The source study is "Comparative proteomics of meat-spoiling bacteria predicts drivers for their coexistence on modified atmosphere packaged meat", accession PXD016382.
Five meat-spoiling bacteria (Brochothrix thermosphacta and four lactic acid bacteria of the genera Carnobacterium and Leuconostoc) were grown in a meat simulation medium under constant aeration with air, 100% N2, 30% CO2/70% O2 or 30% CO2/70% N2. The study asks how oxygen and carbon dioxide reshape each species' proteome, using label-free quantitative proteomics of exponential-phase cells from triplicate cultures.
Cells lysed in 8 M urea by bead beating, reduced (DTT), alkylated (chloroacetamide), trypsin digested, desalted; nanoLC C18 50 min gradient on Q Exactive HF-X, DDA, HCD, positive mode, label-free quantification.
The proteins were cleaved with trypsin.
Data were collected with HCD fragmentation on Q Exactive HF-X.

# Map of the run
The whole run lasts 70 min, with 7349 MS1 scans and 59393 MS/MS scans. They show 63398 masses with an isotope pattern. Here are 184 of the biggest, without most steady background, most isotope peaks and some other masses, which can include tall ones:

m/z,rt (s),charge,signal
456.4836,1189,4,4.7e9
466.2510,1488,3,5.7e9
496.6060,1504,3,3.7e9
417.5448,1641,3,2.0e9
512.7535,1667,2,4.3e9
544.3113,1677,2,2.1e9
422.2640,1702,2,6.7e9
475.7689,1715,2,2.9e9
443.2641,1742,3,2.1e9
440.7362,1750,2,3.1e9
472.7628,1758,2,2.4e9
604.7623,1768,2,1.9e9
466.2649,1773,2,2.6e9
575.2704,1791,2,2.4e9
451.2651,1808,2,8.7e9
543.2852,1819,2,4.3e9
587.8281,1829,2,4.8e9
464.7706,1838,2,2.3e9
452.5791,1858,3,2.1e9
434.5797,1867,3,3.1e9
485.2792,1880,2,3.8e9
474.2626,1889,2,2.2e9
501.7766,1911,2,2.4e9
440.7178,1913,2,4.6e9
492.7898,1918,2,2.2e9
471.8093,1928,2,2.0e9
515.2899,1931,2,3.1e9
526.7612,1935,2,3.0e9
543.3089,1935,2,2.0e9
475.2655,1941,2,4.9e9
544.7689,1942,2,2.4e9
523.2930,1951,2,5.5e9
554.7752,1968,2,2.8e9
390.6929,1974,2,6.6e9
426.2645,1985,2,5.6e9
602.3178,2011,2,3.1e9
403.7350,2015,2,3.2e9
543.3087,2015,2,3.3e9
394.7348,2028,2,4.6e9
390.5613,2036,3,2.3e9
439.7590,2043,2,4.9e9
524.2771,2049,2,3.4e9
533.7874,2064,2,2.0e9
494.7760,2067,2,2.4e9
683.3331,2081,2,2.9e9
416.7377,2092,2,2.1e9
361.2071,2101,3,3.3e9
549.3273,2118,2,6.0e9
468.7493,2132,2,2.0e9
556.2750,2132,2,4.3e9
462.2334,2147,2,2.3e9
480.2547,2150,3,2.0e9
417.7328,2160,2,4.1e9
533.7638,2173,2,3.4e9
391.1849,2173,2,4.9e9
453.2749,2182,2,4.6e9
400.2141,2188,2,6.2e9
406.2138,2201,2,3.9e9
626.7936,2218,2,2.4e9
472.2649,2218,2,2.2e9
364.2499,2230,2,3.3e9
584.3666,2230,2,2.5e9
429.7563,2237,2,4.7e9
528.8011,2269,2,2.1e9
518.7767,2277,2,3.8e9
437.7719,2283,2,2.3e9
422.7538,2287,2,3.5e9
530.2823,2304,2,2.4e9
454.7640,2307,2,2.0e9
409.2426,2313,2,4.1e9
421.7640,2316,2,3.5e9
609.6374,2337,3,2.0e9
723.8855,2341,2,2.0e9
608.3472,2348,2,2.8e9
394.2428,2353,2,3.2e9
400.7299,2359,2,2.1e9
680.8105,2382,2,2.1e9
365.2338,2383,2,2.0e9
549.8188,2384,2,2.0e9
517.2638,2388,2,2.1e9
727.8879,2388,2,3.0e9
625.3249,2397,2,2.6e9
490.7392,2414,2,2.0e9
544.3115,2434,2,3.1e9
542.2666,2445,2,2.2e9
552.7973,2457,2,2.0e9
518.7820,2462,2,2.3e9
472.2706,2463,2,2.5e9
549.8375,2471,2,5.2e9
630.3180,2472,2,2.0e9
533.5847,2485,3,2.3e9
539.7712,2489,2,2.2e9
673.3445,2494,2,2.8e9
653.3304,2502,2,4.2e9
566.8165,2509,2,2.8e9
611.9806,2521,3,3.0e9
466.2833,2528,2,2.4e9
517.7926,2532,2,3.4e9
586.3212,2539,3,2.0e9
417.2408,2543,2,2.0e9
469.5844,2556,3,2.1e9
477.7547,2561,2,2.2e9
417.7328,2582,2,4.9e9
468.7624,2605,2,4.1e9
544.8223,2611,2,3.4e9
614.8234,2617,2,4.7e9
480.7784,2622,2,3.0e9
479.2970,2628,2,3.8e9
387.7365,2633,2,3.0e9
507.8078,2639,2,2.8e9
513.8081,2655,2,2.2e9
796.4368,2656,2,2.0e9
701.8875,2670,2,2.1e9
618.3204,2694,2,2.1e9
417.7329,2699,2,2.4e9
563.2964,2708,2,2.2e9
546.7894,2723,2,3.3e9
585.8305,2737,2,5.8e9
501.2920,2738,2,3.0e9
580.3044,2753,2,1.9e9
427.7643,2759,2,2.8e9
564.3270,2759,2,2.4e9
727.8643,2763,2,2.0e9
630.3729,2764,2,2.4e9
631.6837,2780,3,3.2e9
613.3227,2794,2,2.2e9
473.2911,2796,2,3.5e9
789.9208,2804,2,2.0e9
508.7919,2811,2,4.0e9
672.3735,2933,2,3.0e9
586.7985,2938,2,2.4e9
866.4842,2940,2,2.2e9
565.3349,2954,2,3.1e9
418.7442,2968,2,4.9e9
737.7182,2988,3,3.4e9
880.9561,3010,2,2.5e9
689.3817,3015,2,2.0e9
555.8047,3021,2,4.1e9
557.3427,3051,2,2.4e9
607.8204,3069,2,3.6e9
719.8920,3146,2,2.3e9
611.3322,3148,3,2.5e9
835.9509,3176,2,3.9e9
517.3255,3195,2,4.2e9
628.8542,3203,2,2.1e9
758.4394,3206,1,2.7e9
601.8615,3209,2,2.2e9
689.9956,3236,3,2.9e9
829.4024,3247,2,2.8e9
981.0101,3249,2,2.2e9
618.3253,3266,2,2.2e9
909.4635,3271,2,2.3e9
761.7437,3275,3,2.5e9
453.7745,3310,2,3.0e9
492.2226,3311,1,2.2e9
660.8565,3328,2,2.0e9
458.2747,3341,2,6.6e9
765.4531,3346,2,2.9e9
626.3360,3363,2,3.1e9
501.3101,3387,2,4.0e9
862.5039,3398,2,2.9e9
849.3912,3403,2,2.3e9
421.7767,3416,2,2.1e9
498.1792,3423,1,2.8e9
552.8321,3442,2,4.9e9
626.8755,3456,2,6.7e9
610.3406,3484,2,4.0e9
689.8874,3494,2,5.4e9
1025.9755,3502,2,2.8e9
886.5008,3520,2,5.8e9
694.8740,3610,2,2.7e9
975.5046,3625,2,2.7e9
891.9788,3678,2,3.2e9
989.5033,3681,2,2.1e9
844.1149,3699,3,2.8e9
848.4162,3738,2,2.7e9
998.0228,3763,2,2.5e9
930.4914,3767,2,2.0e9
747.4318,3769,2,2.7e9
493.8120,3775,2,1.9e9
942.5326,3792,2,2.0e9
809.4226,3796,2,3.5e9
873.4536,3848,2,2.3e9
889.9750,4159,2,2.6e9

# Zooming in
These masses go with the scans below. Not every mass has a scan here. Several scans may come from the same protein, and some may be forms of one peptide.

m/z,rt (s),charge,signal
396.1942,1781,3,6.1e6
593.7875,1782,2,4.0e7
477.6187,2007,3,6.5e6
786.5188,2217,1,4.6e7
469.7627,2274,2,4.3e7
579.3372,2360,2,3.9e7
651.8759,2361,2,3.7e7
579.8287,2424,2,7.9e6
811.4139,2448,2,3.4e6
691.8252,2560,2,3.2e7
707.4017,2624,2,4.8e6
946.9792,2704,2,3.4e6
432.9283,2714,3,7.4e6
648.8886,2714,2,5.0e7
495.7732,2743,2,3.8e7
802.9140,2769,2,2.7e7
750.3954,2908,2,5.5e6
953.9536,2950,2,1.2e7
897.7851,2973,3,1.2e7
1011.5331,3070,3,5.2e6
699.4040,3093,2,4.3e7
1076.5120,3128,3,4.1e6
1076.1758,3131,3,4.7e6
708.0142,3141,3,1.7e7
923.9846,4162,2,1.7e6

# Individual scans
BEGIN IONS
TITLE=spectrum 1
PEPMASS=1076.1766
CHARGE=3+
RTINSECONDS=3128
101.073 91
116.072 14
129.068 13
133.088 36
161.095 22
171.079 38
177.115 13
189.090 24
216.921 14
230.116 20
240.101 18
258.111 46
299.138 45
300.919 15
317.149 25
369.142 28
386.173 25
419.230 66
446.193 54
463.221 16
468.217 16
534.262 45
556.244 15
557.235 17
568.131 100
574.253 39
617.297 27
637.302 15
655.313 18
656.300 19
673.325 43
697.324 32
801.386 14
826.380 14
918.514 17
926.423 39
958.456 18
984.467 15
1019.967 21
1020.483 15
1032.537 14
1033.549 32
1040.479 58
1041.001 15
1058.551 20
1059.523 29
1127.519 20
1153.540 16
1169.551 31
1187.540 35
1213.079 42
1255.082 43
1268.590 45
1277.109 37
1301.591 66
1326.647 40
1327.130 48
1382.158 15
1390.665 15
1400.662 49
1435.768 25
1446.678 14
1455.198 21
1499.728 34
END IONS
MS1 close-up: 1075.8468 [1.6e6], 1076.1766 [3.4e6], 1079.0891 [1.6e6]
Peak identities:
Q immonium: 101.07
y2-NH3^2: 116.07
a2: 161.10
b2-H2O: 171.08
b2: 189.09
internal TQ: 230.12
internal QE-H2O: 240.10
internal QE: 258.11
b3-H2O: 299.14
b3: 317.15
internal QEQ: 386.17
y4: 419.23
b4: 446.19
y5: 534.26
b5-H2O: 556.24
b5-NH3: 557.24
b5: 574.25
b6-H2O: 655.31
b6-NH3: 656.30
b6: 673.33
y6: 697.32
b7: 801.39
y8: 926.42
y9: 1040.48
y18^2: 1041.00
b10-H2O: 1127.52
y20^2: 1169.55
y10: 1187.54
y21^2: 1213.08
y22-NH3^2: 1268.59
y22^2: 1277.11
y11: 1301.59
y23^2: 1326.65
y24-NH3^2: 1382.16
y24^2: 1390.67
y12: 1400.66
y25-NH3^2: 1446.68
y25^2: 1455.20
y13: 1499.73
Proposed peptides:
1. STQEQVQSWASEHDIVVNFNTQYDGNTK isolated at M+1 [99%]
Protein: non-specific serine/threonine protein kinase (C122C_1909, A0ABM9UYV3)

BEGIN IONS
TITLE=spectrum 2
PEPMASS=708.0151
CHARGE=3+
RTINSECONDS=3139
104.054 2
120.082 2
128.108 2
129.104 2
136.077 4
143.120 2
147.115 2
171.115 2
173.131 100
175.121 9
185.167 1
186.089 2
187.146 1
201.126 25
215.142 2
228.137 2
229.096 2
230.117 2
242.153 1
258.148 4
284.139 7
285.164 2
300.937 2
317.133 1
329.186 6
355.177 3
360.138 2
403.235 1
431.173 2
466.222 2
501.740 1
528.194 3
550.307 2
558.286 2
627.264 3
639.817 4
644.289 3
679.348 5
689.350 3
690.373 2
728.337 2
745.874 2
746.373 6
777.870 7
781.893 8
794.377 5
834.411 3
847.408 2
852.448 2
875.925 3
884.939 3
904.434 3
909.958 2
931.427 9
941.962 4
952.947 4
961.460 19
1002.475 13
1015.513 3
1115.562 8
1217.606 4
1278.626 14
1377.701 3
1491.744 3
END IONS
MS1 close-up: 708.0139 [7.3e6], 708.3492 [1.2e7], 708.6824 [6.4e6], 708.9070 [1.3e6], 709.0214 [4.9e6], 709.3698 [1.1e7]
Peak identities:
M immonium: 104.05
F immonium: 120.08
Y immonium: 136.08
internal LG-CO: 143.12
internal LG: 171.12
a2: 173.13
y1: 175.12
internal AN: 186.09
b2: 201.13
internal LGG: 228.14
internal GGGG: 229.10
b3: 258.15
internal MAN: 317.13
y3: 403.24
y7^2: 466.22
y8^2: 501.74
y4: 550.31
y9^2: 558.29
y10^2: 639.82
y5: 679.35
y11^2: 689.35
y12^2: 746.37
b16-H2O^2: 777.87
y13^2: 781.89
y6: 794.38
y14^2: 847.41
y15^2: 875.93
y16^2: 904.43
y18-NH3^2: 952.95
y18^2: 961.46
y8: 1002.48
y9: 1115.56
y10: 1278.63
y11: 1377.70
y12: 1491.74
Proposed peptides:
1. SLGGGGMANVYLAHDEFLDR [99%]
Protein: non-specific serine/threonine protein kinase (C122C_1909, A0ABM9UYV3)

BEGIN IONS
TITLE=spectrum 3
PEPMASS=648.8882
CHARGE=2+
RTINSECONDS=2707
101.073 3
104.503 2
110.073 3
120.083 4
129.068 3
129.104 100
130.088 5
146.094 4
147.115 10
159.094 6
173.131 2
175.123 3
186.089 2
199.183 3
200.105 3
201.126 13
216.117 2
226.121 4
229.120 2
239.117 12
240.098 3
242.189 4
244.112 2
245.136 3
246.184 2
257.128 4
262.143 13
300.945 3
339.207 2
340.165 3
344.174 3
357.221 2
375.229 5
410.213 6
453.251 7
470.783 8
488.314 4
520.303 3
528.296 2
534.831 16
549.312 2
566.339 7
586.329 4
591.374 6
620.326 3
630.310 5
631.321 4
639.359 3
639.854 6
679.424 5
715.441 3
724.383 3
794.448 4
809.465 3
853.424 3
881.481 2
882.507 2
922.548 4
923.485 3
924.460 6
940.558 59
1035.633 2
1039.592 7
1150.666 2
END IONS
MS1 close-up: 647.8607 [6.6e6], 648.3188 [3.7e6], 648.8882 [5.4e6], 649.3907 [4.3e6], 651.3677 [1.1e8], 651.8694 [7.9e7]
Peak identities:
Q immonium: 101.07
y1-H2O: 129.10
y1-NH3: 130.09
y1: 147.12
a2: 201.13
b2: 229.12
y2: 262.14
b3-H2O: 339.21
internal PQN: 340.17
b3: 357.22
y3: 375.23
internal PQNI: 453.25
y8^2: 470.78
y4: 488.31
y9^2: 534.83
internal PQNIL: 566.34
y10^2: 591.37
internal PQNILI: 679.42
y6: 715.44
b7: 809.47
b8: 922.55
y8: 940.56
b9: 1035.63
b10: 1150.67
Proposed peptides:
1. DLKPQNILIDK [99%]
Protein: non-specific serine/threonine protein kinase (C122C_1909, A0ABM9UYV3)

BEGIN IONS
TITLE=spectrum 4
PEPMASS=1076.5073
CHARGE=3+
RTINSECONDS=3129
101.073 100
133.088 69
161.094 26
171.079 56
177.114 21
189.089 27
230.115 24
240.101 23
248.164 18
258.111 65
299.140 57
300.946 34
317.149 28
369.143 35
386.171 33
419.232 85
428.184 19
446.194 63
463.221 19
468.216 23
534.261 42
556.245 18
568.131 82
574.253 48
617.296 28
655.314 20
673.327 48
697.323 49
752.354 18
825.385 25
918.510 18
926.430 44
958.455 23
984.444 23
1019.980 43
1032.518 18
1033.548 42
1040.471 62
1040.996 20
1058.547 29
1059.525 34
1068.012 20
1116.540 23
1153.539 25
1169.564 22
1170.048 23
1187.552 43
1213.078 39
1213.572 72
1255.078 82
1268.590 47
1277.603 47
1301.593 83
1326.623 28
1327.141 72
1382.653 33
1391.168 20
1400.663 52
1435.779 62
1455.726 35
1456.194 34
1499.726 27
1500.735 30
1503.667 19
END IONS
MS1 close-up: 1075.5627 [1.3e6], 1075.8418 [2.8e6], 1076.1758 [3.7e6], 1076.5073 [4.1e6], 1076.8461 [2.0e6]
Peak identities:
Q immonium: 101.07
a2: 161.09
b2-H2O: 171.08
b2: 189.09
internal TQ: 230.12
internal QE-H2O: 240.10
y2: 248.16
internal QE: 258.11
b3-H2O: 299.14
b3: 317.15
internal QEQ: 386.17
y4: 419.23
b4-H2O: 428.18
b4: 446.19
y5: 534.26
b5-H2O: 556.25
b5: 574.25
b6-H2O: 655.31
b6: 673.33
y6: 697.32
y7: 825.39
y8: 926.43
y9: 1040.47
y18^2: 1041.00
y19-NH3^2: 1068.01
y20^2: 1169.56
y10: 1187.55
y21^2: 1213.08
y21^2+i: 1213.57
y22-H2O^2: 1268.59
y22^2: 1277.60
y11: 1301.59
y23^2: 1327.14
y12-H2O: 1382.65
y24^2: 1391.17
y12: 1400.66
y13: 1499.73
y13+i: 1500.74
Proposed peptides:
1. STQEQVQ[Deamidated]SWASEHDIVVNFNTQYDGNTK isolated at M+1 [80%]
2. STQEQVQSWASEHDIVVNFNTQYDGNTK isolated at M+2 [10%]
Deamidation and a 13C precursor both add about 1 Da.
Protein: non-specific serine/threonine protein kinase (C122C_1909, A0ABM9UYV3)

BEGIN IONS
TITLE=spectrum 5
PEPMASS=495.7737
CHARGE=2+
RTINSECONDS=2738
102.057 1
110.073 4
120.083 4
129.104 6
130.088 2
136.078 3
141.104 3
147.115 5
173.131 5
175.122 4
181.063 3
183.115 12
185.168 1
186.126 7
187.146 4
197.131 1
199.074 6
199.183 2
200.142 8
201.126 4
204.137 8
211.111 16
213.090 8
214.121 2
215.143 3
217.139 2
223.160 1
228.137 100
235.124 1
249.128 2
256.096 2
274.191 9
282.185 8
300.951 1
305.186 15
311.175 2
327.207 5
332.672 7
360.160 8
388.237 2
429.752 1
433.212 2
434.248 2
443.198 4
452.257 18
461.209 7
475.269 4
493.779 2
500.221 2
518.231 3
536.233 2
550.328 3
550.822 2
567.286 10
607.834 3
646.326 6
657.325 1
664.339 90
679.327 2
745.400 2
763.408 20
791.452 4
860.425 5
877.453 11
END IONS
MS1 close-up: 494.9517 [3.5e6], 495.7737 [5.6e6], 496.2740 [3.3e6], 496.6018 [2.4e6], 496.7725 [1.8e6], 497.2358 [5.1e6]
Peak identities:
F immonium: 120.08
y1-H2O: 129.10
y1-NH3: 130.09
y1: 147.12
y2-H2O: 186.13
internal VP: 197.13
a2: 200.14
y2: 204.14
b2-NH3: 211.11
internal PD: 213.09
internal NV: 214.12
b2: 228.14
internal FT: 249.13
y3: 305.19
internal NVP: 311.18
b3: 327.21
y6^2: 332.67
internal PDF: 360.16
y4-H2O: 434.25
y4: 452.26
internal PDFT: 461.21
internal PDFTG: 518.23
y5: 567.29
y6-H2O: 646.33
y6: 664.34
y7-H2O: 745.40
y7: 763.41
y8-NH3: 860.43
y8: 877.45
Proposed peptides:
1. INVPDFTGK [99%]
Protein: non-specific serine/threonine protein kinase (C122C_1909, A0ABM9UYV3)

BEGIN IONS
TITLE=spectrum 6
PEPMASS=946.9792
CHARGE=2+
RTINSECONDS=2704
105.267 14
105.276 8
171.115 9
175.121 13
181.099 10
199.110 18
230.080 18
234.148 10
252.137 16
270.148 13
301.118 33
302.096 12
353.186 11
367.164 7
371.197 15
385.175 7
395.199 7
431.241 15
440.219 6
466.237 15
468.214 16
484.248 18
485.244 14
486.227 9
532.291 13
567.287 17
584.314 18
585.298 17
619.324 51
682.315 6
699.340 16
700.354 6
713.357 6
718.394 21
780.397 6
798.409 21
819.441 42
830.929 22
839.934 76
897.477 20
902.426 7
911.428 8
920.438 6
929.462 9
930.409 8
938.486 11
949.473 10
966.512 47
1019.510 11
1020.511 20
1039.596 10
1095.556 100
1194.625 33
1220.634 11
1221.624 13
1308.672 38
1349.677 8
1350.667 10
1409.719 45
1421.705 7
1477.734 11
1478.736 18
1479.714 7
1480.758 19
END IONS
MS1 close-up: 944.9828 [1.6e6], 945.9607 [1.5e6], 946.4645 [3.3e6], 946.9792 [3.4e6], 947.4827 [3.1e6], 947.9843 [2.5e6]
Peak identities:
internal PT-CO: 171.12
y1: 175.12
internal PT-H2O: 181.10
internal PT: 199.11
internal PTA-H2O: 252.14
internal PTA: 270.15
internal PTAT: 371.20
internal DPTA: 385.18
b4-H2O: 395.20
y4: 431.24
b5-H2O: 466.24
b5: 484.25
internal PTATN: 485.24
y5: 532.29
b6-H2O: 567.29
internal PTATNV: 584.31
b6: 585.30
y6: 619.32
b7-NH3: 682.32
b7: 699.34
y7: 718.39
b8-H2O: 780.40
b8: 798.41
y8: 819.44
y16-H2O^2: 830.93
y16^2: 839.93
y9: 966.51
y10: 1095.56
y11: 1194.63
y12: 1308.67
y13: 1409.72
y14: 1480.76
Proposed peptides:
1. VDPTATNVEFTVSTGAQR [99%]
Protein: non-specific serine/threonine protein kinase (C122C_1909, A0ABM9UYV3)

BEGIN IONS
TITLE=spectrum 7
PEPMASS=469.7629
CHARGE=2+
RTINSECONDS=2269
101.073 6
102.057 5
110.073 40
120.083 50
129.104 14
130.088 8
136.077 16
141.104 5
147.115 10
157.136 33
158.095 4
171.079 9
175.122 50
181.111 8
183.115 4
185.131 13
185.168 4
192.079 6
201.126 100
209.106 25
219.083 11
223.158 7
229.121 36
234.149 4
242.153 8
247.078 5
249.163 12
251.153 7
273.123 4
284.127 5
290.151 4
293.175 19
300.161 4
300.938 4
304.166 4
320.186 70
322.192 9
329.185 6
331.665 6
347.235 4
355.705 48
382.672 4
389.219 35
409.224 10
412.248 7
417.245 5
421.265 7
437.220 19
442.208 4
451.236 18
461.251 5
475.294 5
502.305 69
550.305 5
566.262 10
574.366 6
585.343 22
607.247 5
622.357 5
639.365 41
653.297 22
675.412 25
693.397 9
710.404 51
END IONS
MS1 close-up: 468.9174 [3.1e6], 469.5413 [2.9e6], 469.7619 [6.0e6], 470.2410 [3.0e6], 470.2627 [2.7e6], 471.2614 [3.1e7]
Peak identities:
H immonium: 110.07
internal IA-CO: 157.14
y1-NH3: 158.10
y1: 175.12
internal AH-CO: 181.11
internal IA: 185.13
a2: 201.13
internal AH: 209.11
internal HI-CO: 223.16
b2: 229.12
internal HI: 251.15
y2-NH3: 273.12
y2: 290.15
b3: 300.16
y5^2: 320.19
internal IAH: 322.19
y6^2: 355.71
y3: 389.22
a4: 409.22
y7^2: 412.25
b4: 437.22
p-NH3^2: 461.25
y4: 502.31
b5: 550.31
y5: 639.37
y6: 710.40
Proposed peptides:
1. DIAHIVDR [99%]
Protein: non-specific serine/threonine protein kinase (C122C_1909, A0ABM9UYV3)

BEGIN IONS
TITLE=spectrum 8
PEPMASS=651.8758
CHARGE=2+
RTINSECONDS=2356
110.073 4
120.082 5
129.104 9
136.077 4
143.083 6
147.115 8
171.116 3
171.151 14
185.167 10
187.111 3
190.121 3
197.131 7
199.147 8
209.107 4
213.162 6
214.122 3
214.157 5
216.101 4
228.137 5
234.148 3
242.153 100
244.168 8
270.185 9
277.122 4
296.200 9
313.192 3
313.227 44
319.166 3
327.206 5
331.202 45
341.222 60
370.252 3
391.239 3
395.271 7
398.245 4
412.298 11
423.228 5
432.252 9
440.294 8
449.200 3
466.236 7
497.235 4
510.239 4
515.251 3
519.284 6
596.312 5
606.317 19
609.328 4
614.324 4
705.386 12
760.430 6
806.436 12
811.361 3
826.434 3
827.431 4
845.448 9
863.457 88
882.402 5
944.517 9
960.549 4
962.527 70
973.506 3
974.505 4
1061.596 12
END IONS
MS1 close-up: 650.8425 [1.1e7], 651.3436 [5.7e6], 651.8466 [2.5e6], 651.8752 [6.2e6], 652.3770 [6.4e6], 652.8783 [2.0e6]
Peak identities:
y1-H2O: 129.10
y1: 147.12
internal GL: 171.12
internal VV-CO: 171.15
internal LV-CO: 185.17
internal VS: 187.11
internal VV: 199.15
internal LV: 213.16
a3: 214.16
y2: 234.15
b3: 242.15
internal GLV: 270.19
y3-H2O: 313.19
a4: 313.23
y3: 331.20
b4: 341.22
a5: 412.30
y9-H2O^2: 423.23
y4: 432.25
b5: 440.29
y5: 519.28
y6: 606.32
y7: 705.39
y8: 806.44
y9-H2O: 845.45
y9: 863.46
y10-H2O: 944.52
y10: 962.53
y11: 1061.60
Proposed peptides:
1. AGLVVGTVSSTPSK [99%]
Protein: non-specific serine/threonine protein kinase (C122C_1909, A0ABM9UYV3)
Probably co-isolated: AAAESLAEAQTLK (2+), giving b2 143.08, b3 214.12, b7 614.32, y7 760.43, y9 960.55

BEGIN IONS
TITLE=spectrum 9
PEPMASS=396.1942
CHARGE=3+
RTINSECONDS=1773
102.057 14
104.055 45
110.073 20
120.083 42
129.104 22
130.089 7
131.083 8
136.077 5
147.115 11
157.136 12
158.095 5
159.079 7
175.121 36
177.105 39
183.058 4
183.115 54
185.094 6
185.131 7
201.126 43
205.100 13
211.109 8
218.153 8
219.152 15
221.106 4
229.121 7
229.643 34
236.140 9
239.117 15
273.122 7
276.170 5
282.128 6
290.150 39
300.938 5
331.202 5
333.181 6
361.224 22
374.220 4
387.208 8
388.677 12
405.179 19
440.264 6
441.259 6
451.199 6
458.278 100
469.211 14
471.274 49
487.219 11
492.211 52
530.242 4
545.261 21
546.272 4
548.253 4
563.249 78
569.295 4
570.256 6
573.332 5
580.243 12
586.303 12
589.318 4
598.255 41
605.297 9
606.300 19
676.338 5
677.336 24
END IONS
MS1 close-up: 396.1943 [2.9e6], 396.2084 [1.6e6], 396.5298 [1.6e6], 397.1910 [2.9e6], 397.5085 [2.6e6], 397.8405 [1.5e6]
Peak identities:
E immonium: 102.06
M immonium: 104.06
H immonium: 110.07
y1-NH3: 158.10
y1: 175.12
b2-H2O: 221.11
y4^2: 229.64
b2: 239.12
y3: 361.22
y4-H2O: 440.26
b4-H2O: 451.20
y4: 458.28
b4: 469.21
a5: 570.26
b5-H2O: 580.24
y5: 589.32
b5: 598.26
Proposed peptides:
1. HTTEEMPSVR [99%]
Protein: non-specific serine/threonine protein kinase (C122C_1909, A0ABM9UYV3)

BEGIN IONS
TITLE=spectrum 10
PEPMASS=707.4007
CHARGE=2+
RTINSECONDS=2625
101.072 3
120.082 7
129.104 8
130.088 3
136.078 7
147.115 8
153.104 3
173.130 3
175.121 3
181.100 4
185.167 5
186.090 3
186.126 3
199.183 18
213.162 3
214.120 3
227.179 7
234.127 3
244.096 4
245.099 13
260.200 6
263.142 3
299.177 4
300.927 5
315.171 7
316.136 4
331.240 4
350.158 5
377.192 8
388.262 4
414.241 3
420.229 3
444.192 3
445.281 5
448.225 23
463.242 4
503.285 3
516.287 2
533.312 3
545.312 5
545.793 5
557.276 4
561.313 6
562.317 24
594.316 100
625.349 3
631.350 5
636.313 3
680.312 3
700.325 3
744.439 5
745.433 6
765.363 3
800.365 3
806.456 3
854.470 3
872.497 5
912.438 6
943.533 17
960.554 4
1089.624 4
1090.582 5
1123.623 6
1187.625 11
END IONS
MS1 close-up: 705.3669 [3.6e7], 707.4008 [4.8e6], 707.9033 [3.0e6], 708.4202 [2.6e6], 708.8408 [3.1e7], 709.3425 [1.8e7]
Peak identities:
Q immonium: 101.07
y1-H2O: 129.10
y1-NH3: 130.09
y1: 147.12
a2: 199.18
b2: 227.18
internal QD: 244.10
internal PM[Oxidation]: 245.10
y2: 260.20
internal PM[Oxidation]A: 316.14
y3: 388.26
y4: 503.29
y9^2: 545.79
y10-CH4SO^2: 562.32
y10^2: 594.32
y5: 631.35
y6: 744.44
y7: 872.50
y8: 943.53
y10-CH4SO: 1123.62
y10: 1187.63
Proposed peptides:
1. IIPM[Oxidation]AQIQDQLK [99%]
Protein: non-specific serine/threonine protein kinase (C122C_1909, A0ABM9UYV3)

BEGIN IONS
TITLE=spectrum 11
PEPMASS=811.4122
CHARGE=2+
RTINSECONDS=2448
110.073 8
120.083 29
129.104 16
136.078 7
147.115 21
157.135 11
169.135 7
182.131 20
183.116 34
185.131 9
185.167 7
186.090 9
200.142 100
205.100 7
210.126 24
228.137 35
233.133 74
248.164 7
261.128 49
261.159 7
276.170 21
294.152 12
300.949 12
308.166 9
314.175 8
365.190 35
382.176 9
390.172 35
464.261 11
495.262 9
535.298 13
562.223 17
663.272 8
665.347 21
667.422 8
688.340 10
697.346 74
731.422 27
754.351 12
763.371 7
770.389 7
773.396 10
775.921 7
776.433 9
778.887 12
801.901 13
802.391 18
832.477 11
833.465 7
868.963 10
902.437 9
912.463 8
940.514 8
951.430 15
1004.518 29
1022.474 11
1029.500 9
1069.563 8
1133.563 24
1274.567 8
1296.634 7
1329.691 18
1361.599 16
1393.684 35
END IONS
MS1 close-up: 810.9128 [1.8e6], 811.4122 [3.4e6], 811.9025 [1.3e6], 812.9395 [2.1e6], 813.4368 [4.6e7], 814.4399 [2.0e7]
Peak identities:
y1-H2O: 129.10
Y immonium: 136.08
y1: 147.12
a2: 200.14
b2-H2O: 210.13
b2: 228.14
internal PY-CO: 233.13
internal PY: 261.13
y2: 294.15
b3-NH3: 308.17
y3: 365.19
internal PYE: 390.17
y4: 464.26
y5: 535.30
internal PYEGD: 562.22
internal PYEGDT: 663.27
y13-CH4SO^2: 665.35
y7-CH4SO: 667.42
y13-H2O^2: 688.34
y13^2: 697.35
y7: 731.42
p-H2O^2: 801.90
p-NH3^2: 802.39
y8: 832.48
y10: 1004.52
y11-CH4SO: 1069.56
y11: 1133.56
y12: 1296.63
y13-CH4SO: 1329.69
y13: 1393.68
Proposed peptides:
1. QVPYEGDTPVAVAM[Oxidation]K isolated at M+1 [99%]
Protein: non-specific serine/threonine protein kinase (C122C_1909, A0ABM9UYV3)

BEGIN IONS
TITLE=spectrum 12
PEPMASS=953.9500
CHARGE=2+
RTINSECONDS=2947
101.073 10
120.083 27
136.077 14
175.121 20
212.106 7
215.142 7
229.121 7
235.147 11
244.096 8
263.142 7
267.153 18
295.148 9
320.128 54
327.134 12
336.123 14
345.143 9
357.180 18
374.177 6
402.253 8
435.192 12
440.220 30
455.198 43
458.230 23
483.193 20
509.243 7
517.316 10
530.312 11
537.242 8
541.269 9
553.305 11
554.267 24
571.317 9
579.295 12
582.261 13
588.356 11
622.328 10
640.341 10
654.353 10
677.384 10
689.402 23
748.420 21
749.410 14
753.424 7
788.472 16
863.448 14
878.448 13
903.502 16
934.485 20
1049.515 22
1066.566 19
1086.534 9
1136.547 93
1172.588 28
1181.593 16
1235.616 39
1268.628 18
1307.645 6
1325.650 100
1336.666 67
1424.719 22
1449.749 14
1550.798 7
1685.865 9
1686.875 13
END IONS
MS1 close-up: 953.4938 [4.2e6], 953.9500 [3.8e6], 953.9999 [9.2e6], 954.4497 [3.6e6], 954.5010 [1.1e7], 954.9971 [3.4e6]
Peak identities:
Q immonium: 101.07
F immonium: 120.08
Y immonium: 136.08
y1: 175.12
b3: 320.13
internal GDY: 336.12
internal GDYV: 435.19
a4: 455.20
b4: 483.19
y4: 517.32
a5: 554.27
b5: 582.26
y5: 588.36
y6: 689.40
y7: 788.47
y8: 903.50
y9: 1066.57
y10: 1181.59
y11: 1268.63
y12-H2O: 1307.65
y12: 1325.65
y13: 1424.72
Proposed peptides:
1. FGDYVGSDYDVTATQLR [90%]
Protein: non-specific serine/threonine protein kinase (C122C_1909, A0ABM9UYV3)
Probably co-isolated: IDQTLTVSDADAFQQVR (2+), giving b2 229.12, b3 357.18, y3 402.25, b4 458.23, y4 530.31, b5 571.32, y5 677.38, y6 748.42, y7 863.45, y8 934.49, y9 1049.52, y10 1136.55, y11 1235.62, y12 1336.67, y13 1449.75, y14 1550.80

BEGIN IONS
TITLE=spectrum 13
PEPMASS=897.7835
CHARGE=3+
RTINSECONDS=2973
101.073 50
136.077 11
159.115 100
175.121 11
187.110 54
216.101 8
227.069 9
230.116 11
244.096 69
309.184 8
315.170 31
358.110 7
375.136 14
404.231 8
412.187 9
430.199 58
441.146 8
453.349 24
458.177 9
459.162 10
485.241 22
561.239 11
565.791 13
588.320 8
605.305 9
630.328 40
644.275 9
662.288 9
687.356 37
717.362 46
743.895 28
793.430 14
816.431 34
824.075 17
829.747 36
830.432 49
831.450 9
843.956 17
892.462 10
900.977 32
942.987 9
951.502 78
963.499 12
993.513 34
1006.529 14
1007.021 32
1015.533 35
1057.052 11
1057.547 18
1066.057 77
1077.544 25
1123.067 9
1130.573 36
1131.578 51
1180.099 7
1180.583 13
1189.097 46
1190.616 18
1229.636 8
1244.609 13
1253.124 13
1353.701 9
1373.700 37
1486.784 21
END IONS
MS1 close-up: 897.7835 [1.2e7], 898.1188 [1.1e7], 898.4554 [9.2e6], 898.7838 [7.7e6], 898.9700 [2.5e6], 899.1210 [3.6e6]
Peak identities:
Q immonium: 101.07
Y immonium: 136.08
a2: 159.12
y1: 175.12
b2: 187.11
internal TN: 216.10
internal TQ: 230.12
internal QD: 244.10
b3: 315.17
internal QDM: 375.14
y3: 404.23
b4-H2O: 412.19
b4: 430.20
b5: 561.24
y9^2: 565.79
y5: 630.33
b6-H2O: 644.28
b6: 662.29
y12^2: 687.36
y6: 717.36
y13^2: 743.90
y14^2: 793.43
y15^2: 843.96
y16-NH3^2: 892.46
y16^2: 900.98
y17-NH3^2: 942.99
y17^2: 951.50
y8: 993.51
y18-H2O^2: 1006.53
y18-NH3^2: 1007.02
y18^2: 1015.53
y19-H2O^2: 1057.05
y19-NH3^2: 1057.55
y19^2: 1066.06
y20-NH3^2: 1123.07
y9: 1130.57
y20^2: 1131.58
y21-NH3^2: 1180.58
y21^2: 1189.10
y10: 1229.64
y22-NH3^2: 1244.61
y22^2: 1253.12
y12: 1373.70
y13: 1486.78
Proposed peptides:
1. SVQDMTQTNTVIGSVHYLSPEQTR [99%]
Protein: non-specific serine/threonine protein kinase (C122C_1909, A0ABM9UYV3)
Probably co-isolated: LAEGAYINFPNGSVTGGK (2+), giving b6 605.31, y9 816.43, y10 963.50, y11 1077.54, y13 1353.70

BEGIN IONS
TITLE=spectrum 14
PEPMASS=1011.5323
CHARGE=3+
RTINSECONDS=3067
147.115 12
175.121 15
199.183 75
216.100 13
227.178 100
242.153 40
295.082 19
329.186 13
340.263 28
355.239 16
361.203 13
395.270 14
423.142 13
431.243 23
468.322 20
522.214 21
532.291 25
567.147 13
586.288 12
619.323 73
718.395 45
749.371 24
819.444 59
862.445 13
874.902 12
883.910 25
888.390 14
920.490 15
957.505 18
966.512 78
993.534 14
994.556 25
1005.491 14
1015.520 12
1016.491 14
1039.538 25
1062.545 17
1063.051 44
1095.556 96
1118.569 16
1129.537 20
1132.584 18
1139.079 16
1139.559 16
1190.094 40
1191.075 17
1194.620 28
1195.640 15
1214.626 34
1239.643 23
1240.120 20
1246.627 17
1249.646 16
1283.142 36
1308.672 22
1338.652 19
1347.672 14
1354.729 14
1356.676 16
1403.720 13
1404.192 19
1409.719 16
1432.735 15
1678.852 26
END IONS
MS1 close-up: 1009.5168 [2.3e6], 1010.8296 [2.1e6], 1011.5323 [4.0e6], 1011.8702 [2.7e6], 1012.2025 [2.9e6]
Against scan 6, this peptide measures about 1139.63 Da heavier. Recurring here: that scan's y6, y7, y8, y9, y10, y11, y12 and y13.
Peak identities:
y1: 175.12
a2: 199.18
internal QS: 216.10
b2: 227.18
internal LQ: 242.15
internal LQS: 329.19
b3: 340.26
internal ILQ: 355.24
y4: 431.24
b4: 468.32
y5: 532.29
y6: 619.32
y7: 718.40
y8: 819.44
y9: 966.51
y20^2: 1039.54
y10: 1095.56
y22^2: 1132.58
y23^2: 1190.09
y11: 1194.62
y25^2: 1283.14
y12: 1308.67
y26-NH3^2: 1338.65
b13: 1354.73
y27^2: 1403.72
y13: 1409.72
y16: 1678.85
Proposed peptides:
1. IILQSVDAN[Deamidated]GKVDPTATNVEFTVSTGAQR [95%]
Protein: non-specific serine/threonine protein kinase (C122C_1909, A0ABM9UYV3)

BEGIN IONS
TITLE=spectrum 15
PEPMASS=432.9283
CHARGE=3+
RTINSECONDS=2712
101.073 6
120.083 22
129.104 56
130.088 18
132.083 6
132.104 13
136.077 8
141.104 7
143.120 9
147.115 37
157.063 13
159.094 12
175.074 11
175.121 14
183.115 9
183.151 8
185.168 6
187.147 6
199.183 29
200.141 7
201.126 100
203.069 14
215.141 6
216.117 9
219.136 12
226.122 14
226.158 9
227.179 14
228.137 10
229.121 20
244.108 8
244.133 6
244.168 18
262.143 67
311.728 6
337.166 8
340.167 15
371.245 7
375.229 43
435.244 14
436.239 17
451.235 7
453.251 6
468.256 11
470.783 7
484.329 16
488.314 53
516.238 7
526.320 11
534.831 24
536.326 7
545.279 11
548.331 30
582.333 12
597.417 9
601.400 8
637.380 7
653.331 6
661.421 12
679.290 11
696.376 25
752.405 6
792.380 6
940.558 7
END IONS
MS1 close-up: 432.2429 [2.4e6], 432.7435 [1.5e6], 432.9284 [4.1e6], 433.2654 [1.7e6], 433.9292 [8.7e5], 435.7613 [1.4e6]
Same neutral mass as scan 3, in a different charge state and at about the same time. Shared peaks include that scan's b2, y1, y2, y3, y4, y8, y8^2 and y9^2.
Peak identities:
Q immonium: 101.07
y1-H2O: 129.10
y1-NH3: 130.09
y1: 147.12
internal IL-CO: 199.18
internal NI-CO: 200.14
a2: 201.13
internal PQ: 226.12
internal KP: 226.16
internal IL: 227.18
internal NI: 228.14
b2: 229.12
y2-H2O: 244.13
y2: 262.14
internal PQN: 340.17
y3: 375.23
internal PQNI: 453.25
y8^2: 470.78
y4: 488.31
y9-NH3^2: 526.32
y9^2: 534.83
b5: 582.33
y5: 601.40
b6: 696.38
y8: 940.56
Proposed peptides:
1. DLKPQNILIDK [99%]
Protein: non-specific serine/threonine protein kinase (C122C_1909, A0ABM9UYV3)

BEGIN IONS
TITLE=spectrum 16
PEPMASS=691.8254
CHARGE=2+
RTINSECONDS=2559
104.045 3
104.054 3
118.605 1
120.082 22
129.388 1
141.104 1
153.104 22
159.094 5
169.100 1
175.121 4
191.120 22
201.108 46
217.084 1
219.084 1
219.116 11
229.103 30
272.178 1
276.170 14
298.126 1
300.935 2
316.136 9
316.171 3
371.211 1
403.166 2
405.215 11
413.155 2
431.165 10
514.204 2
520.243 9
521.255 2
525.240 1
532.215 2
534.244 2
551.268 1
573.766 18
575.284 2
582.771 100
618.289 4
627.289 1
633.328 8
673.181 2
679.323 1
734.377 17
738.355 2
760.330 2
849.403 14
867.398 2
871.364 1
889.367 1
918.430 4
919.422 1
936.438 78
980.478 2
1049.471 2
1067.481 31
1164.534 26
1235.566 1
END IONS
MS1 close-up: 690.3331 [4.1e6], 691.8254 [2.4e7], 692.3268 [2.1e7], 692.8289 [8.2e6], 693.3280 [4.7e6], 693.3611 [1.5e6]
Peak identities:
M immonium: 104.05
F immonium: 120.08
internal AP-CO: 141.10
internal AP: 169.10
y1: 175.12
a2: 191.12
internal PM-CO: 201.11
internal DT: 217.08
internal MS: 219.08
b2: 219.12
internal PM: 229.10
y2: 276.17
internal PMS-H2O: 298.13
internal PMS: 316.14
b3: 316.17
y3: 405.22
internal PMSD: 431.17
y4: 520.24
y9-H2O^2: 525.24
internal PMSDT: 532.22
b5: 534.24
y10-H2O^2: 573.77
y10^2: 582.77
y11^2: 618.29
y5: 633.33
y6: 734.38
y7: 849.40
y8-H2O: 918.43
y8: 936.44
y9-H2O: 1049.47
y9: 1067.48
y10: 1164.53
y11: 1235.57
Proposed peptides:
1. FAPMSDTIDETR [99%]
Protein: non-specific serine/threonine protein kinase (C122C_1909, A0ABM9UYV3)

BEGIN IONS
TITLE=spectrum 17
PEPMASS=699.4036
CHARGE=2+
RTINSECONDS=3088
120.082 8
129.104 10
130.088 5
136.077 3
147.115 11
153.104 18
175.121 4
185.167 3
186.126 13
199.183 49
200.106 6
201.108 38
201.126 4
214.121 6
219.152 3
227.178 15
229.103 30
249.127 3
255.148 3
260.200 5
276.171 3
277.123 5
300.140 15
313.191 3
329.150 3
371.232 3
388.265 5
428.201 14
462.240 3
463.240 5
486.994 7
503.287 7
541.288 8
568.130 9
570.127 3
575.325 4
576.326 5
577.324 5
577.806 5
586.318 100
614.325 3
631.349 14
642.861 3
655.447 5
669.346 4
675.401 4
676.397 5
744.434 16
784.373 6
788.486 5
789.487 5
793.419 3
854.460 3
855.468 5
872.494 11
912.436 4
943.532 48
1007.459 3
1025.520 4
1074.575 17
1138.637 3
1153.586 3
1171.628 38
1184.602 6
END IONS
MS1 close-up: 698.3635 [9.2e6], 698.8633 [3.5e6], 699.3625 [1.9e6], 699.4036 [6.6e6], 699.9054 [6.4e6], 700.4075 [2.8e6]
Relative to scan 10, the neutral mass is about 15.99 Da lighter. Shared peaks include scan 10's y1, y2, y3, y4, y5, y6, y7 and y8. Shifted by that mass, divided by the ion's charge: scan 10's y10 to 1171.63, y10^2 to 586.32.
Peak identities:
y1-H2O: 129.10
y1-NH3: 130.09
y1: 147.12
a2: 199.18
internal AQ: 200.11
internal PM-CO: 201.11
b2: 227.18
internal PM: 229.10
y2: 260.20
internal PMA: 300.14
internal AQI: 313.19
y3-NH3: 371.23
y3: 388.27
internal PMAQ: 428.20
y4: 503.29
internal PMAQI: 541.29
y10-NH3^2: 577.81
y10^2: 586.32
y5-NH3: 614.33
y5: 631.35
y11^2: 642.86
internal PMAQIQ: 669.35
y6: 744.43
y7-NH3: 855.47
y7: 872.49
y8: 943.53
y9: 1074.58
y10: 1171.63
Proposed peptides:
1. IIPMAQIQDQLK [99%]
Protein: non-specific serine/threonine protein kinase (C122C_1909, A0ABM9UYV3)

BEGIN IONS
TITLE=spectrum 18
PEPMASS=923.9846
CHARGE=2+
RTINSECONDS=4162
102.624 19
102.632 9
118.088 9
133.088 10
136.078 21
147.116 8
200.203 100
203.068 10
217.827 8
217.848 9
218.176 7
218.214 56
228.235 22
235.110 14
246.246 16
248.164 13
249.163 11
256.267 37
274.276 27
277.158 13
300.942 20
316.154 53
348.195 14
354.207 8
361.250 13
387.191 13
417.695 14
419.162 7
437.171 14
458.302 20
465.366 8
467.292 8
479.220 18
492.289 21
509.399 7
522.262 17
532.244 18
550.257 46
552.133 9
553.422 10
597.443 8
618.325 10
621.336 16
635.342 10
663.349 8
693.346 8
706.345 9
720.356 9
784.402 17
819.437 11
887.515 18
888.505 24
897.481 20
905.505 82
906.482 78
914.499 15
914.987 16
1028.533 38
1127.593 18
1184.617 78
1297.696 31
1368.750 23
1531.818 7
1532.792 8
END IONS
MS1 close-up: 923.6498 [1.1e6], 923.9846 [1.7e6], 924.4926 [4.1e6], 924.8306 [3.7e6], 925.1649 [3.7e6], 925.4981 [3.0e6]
Peak identities:
Y immonium: 136.08
y1: 147.12
b2: 203.07
y2: 248.16
b3: 316.15
internal IYA: 348.20
y3: 361.25
b4: 479.22
y4: 492.29
a5: 522.26
b5-H2O: 532.24
b5: 550.26
y5: 621.34
b6: 663.35
b7: 720.36
y6: 784.40
b8: 819.44
y7: 897.48
p-H2O^2: 914.99
y8: 1028.53
y9: 1127.59
y10: 1184.62
y11: 1297.70
y12: 1368.75
y13: 1531.82
Proposed peptides:
1. SDIYALGVMLYEMLTK [99%]
Protein: non-specific serine/threonine protein kinase (C122C_1909, A0ABM9UYV3)

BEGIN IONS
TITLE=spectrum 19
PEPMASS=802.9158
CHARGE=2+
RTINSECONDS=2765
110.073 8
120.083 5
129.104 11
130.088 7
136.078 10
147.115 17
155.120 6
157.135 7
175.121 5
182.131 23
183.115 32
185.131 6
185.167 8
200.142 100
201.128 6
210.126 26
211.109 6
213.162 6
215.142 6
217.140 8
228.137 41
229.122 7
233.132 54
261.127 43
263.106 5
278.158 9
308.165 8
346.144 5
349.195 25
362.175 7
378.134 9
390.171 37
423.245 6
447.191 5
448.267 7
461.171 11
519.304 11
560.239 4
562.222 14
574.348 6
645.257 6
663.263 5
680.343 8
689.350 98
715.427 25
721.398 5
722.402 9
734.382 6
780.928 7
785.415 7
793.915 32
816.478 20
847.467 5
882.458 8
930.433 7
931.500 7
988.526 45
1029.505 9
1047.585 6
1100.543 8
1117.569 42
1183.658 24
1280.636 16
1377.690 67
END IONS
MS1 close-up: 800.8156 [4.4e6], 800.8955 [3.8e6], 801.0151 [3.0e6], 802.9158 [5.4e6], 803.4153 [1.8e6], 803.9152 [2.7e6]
Peak identities:
y1-H2O: 129.10
y1-NH3: 130.09
Y immonium: 136.08
y1: 147.12
a2: 200.14
b2-H2O: 210.13
b2-NH3: 211.11
b2: 228.14
y2-NH3: 261.13
y2: 278.16
b3-NH3: 308.17
y3: 349.20
internal PYE: 390.17
internal PYEG: 447.19
y4: 448.27
y5: 519.30
internal PYEGD: 562.22
y13-H2O^2: 680.34
y13^2: 689.35
y7: 715.43
p-H2O^2: 793.92
y8: 816.48
y9: 931.50
y10: 988.53
y11-NH3: 1100.54
y11: 1117.57
y12: 1280.64
y13: 1377.69
Proposed peptides:
1. QVPYEGDTPVAVAMK [99%]
Protein: non-specific serine/threonine protein kinase (C122C_1909, A0ABM9UYV3)

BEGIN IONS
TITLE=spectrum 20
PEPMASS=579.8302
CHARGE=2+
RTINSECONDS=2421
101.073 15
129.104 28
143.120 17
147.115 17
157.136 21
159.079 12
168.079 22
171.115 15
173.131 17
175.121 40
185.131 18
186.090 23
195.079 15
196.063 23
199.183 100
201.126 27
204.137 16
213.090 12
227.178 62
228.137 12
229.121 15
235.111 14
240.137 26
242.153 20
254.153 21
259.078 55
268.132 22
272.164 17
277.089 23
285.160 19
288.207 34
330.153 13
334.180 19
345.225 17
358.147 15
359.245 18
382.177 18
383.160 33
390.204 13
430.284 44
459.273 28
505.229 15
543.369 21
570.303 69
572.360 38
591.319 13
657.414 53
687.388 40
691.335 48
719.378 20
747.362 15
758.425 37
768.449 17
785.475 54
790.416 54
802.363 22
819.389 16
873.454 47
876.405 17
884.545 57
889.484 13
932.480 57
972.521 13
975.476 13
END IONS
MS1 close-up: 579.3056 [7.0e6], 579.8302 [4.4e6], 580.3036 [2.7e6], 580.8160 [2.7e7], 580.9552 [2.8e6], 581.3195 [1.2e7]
Peak identities:
Q immonium: 101.07
y1-H2O: 129.10
y1: 147.12
a2: 199.18
y2: 204.14
b2: 227.18
y4: 390.20
y5: 505.23
y7: 691.34
y8-NH3: 802.36
y8: 819.39
y9: 932.48
Proposed peptides:
1. IILQSVDAN[Deamidated]GK [95%]
Protein: non-specific serine/threonine protein kinase (C122C_1909, A0ABM9UYV3)

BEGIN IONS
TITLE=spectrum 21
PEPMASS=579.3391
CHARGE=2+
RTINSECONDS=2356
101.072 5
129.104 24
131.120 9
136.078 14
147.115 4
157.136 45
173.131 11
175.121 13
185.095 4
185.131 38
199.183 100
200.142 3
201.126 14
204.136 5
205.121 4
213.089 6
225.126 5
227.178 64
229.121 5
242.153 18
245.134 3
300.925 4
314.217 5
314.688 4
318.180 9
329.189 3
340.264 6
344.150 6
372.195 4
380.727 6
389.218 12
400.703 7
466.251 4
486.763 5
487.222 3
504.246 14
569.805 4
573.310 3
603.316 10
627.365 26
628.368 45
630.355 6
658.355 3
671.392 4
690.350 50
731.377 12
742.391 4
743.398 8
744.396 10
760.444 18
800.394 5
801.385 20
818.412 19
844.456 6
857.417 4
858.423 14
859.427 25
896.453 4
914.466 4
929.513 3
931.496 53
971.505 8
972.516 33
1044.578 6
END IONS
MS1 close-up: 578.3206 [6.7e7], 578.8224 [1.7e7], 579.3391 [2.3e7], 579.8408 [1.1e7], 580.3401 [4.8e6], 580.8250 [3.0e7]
Relative to scan 20, the neutral mass is about 0.98 Da lighter. The peaks in common include scan 20's b2, y1 and y2. Shifted by that mass: scan 20's y4 to 389.22, y5 to 504.25, y7 to 690.35, y8 to 818.41, y9 to 931.50.
Peak identities:
Q immonium: 101.07
y1-H2O: 129.10
y1: 147.12
a2: 199.18
y2: 204.14
b2: 227.18
internal LQ: 242.15
y3: 318.18
internal LQS: 329.19
b3: 340.26
y4-NH3: 372.20
y4: 389.22
y8-H2O^2: 400.70
y9^2: 466.25
y5-NH3: 487.22
y5: 504.25
y6: 603.32
y7: 690.35
y8-H2O: 800.39
y8-NH3: 801.39
y8: 818.41
y9-NH3: 914.47
y9: 931.50
y10: 1044.58
Proposed peptides:
1. IILQSVDANGK [99%]
Protein: non-specific serine/threonine protein kinase (C122C_1909, A0ABM9UYV3)

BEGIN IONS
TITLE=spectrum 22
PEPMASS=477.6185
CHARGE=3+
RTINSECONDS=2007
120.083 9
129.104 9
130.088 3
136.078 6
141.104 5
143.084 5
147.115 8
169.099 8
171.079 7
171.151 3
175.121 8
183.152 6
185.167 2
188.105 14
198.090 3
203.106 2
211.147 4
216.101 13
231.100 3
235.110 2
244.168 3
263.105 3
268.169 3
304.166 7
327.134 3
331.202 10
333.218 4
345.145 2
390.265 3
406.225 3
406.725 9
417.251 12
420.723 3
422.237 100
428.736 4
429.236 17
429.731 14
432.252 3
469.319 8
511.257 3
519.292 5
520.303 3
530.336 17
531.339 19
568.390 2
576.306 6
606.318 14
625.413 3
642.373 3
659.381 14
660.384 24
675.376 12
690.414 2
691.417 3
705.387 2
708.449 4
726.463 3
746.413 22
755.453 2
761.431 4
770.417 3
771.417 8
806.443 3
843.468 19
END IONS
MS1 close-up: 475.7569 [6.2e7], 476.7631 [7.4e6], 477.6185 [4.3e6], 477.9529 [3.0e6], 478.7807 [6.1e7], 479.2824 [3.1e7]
Against scan 8, this peptide measures about 128.10 Da heavier. Recurring here: that scan's y1, y3, y4, y6, y7 and y8. Shifted by that mass: scan 8's b4 to 469.32 (b5 here), b5 to 568.39 (b6 here).
Peak identities:
b3-H2O^2: 120.08
y1-H2O: 129.10
y1-NH3: 130.09
y1: 147.12
y3: 331.20
y4: 432.25
b5: 469.32
b6: 568.39
y6: 606.32
b7: 625.41
y7: 705.39
b8-H2O: 708.45
b8: 726.46
y8: 806.44
Proposed peptides:
1. KAGLVVGTVSSTPSK [90%]
Protein: non-specific serine/threonine protein kinase (C122C_1909, A0ABM9UYV3)

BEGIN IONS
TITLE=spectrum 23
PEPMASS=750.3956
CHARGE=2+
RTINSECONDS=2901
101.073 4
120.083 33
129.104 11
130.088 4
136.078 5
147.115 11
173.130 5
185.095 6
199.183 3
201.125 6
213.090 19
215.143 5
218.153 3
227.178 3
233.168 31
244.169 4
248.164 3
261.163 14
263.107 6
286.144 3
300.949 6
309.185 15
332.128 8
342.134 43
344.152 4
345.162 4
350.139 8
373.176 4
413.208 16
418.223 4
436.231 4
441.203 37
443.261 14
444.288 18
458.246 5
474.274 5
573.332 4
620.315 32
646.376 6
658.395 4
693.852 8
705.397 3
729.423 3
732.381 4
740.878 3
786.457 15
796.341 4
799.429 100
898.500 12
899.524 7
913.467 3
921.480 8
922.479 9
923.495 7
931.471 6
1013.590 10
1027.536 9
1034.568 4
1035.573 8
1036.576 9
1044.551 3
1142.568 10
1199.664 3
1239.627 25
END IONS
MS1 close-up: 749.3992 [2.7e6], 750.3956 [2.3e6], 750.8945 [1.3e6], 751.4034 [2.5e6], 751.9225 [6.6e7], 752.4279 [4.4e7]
Peak identities:
F immonium: 120.08
y1-H2O: 129.10
y1-NH3: 130.09
y1: 147.12
internal SI-CO: 173.13
internal PS: 185.10
internal SI: 201.13
internal PD: 213.09
a2: 233.17
b2: 261.16
internal PDE: 342.13
internal DEV: 344.15
internal PDEV: 441.20
y4: 444.29
y5: 573.33
y11^2: 620.32
y12^2: 693.85
y7: 799.43
y8: 898.50
y9: 1027.54
y10: 1142.57
y11: 1239.63
Proposed peptides:
1. IFPDEVPEEPSIK [99%]
Protein: non-specific serine/threonine protein kinase (C122C_1909, A0ABM9UYV3)

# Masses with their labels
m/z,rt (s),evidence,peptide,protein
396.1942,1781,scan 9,HTTEEMPSVR,non-specific serine/threonine protein kinase (A0ABM9UYV3)
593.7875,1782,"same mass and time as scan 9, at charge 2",HTTEEMPSVR,non-specific serine/threonine protein kinase (A0ABM9UYV3)
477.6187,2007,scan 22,KAGLVVGTVSSTPSK,non-specific serine/threonine protein kinase (A0ABM9UYV3)
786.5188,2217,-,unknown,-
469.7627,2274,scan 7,DIAHIVDR,non-specific serine/threonine protein kinase (A0ABM9UYV3)
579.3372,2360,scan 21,IILQSVDANGK,non-specific serine/threonine protein kinase (A0ABM9UYV3)
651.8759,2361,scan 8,AGLVVGTVSSTPSK,non-specific serine/threonine protein kinase (A0ABM9UYV3)
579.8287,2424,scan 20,IILQSVDAN[Deamidated]GK,non-specific serine/threonine protein kinase (A0ABM9UYV3)
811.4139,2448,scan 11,QVPYEGDTPVAVAM[Oxidation]K isolated at M+1,non-specific serine/threonine protein kinase (A0ABM9UYV3)
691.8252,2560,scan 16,FAPMSDTIDETR,non-specific serine/threonine protein kinase (A0ABM9UYV3)
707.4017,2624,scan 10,IIPM[Oxidation]AQIQDQLK,non-specific serine/threonine protein kinase (A0ABM9UYV3)
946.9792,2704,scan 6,VDPTATNVEFTVSTGAQR,non-specific serine/threonine protein kinase (A0ABM9UYV3)
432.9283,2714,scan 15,DLKPQNILIDK,non-specific serine/threonine protein kinase (A0ABM9UYV3)
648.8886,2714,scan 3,DLKPQNILIDK,non-specific serine/threonine protein kinase (A0ABM9UYV3)
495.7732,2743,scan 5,INVPDFTGK,non-specific serine/threonine protein kinase (A0ABM9UYV3)
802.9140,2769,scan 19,QVPYEGDTPVAVAMK,non-specific serine/threonine protein kinase (A0ABM9UYV3)
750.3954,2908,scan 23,IFPDEVPEEPSIK,non-specific serine/threonine protein kinase (A0ABM9UYV3)
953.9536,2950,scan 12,FGDYVGSDYDVTATQLR,non-specific serine/threonine protein kinase (A0ABM9UYV3)
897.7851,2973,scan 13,SVQDMTQTNTVIGSVHYLSPEQTR,non-specific serine/threonine protein kinase (A0ABM9UYV3)
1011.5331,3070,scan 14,IILQSVDAN[Deamidated]GKVDPTATNVEFTVSTGAQR,non-specific serine/threonine protein kinase (A0ABM9UYV3)
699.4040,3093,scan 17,IIPMAQIQDQLK,non-specific serine/threonine protein kinase (A0ABM9UYV3)
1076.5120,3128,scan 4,STQEQVQ[Deamidated]SWASEHDIVVNFNTQYDGNTK isolated at M+1 (uncertain),non-specific serine/threonine protein kinase (A0ABM9UYV3)
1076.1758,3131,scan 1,STQEQVQSWASEHDIVVNFNTQYDGNTK isolated at M+1,non-specific serine/threonine protein kinase (A0ABM9UYV3)
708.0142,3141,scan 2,SLGGGGMANVYLAHDEFLDR,non-specific serine/threonine protein kinase (A0ABM9UYV3)
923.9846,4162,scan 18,SDIYALGVMLYEMLTK,non-specific serine/threonine protein kinase (A0ABM9UYV3)

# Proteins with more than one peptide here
- Scans 1, 2, 3, 4, 5, 6, 7, 8, 9, 10, 11, 12, 13, 14, 15, 16, 17, 18, 19, 20, 21, 22 and 23: 18 peptides of non-specific serine/threonine protein kinase (C122C_1909, A0ABM9UYV3). These scans cover residues 16-35, 134-144, 160-183, 191-231, 281-304, 312-324, 339-346, 412-426, 463-479 and 500-565 of its 636 residues.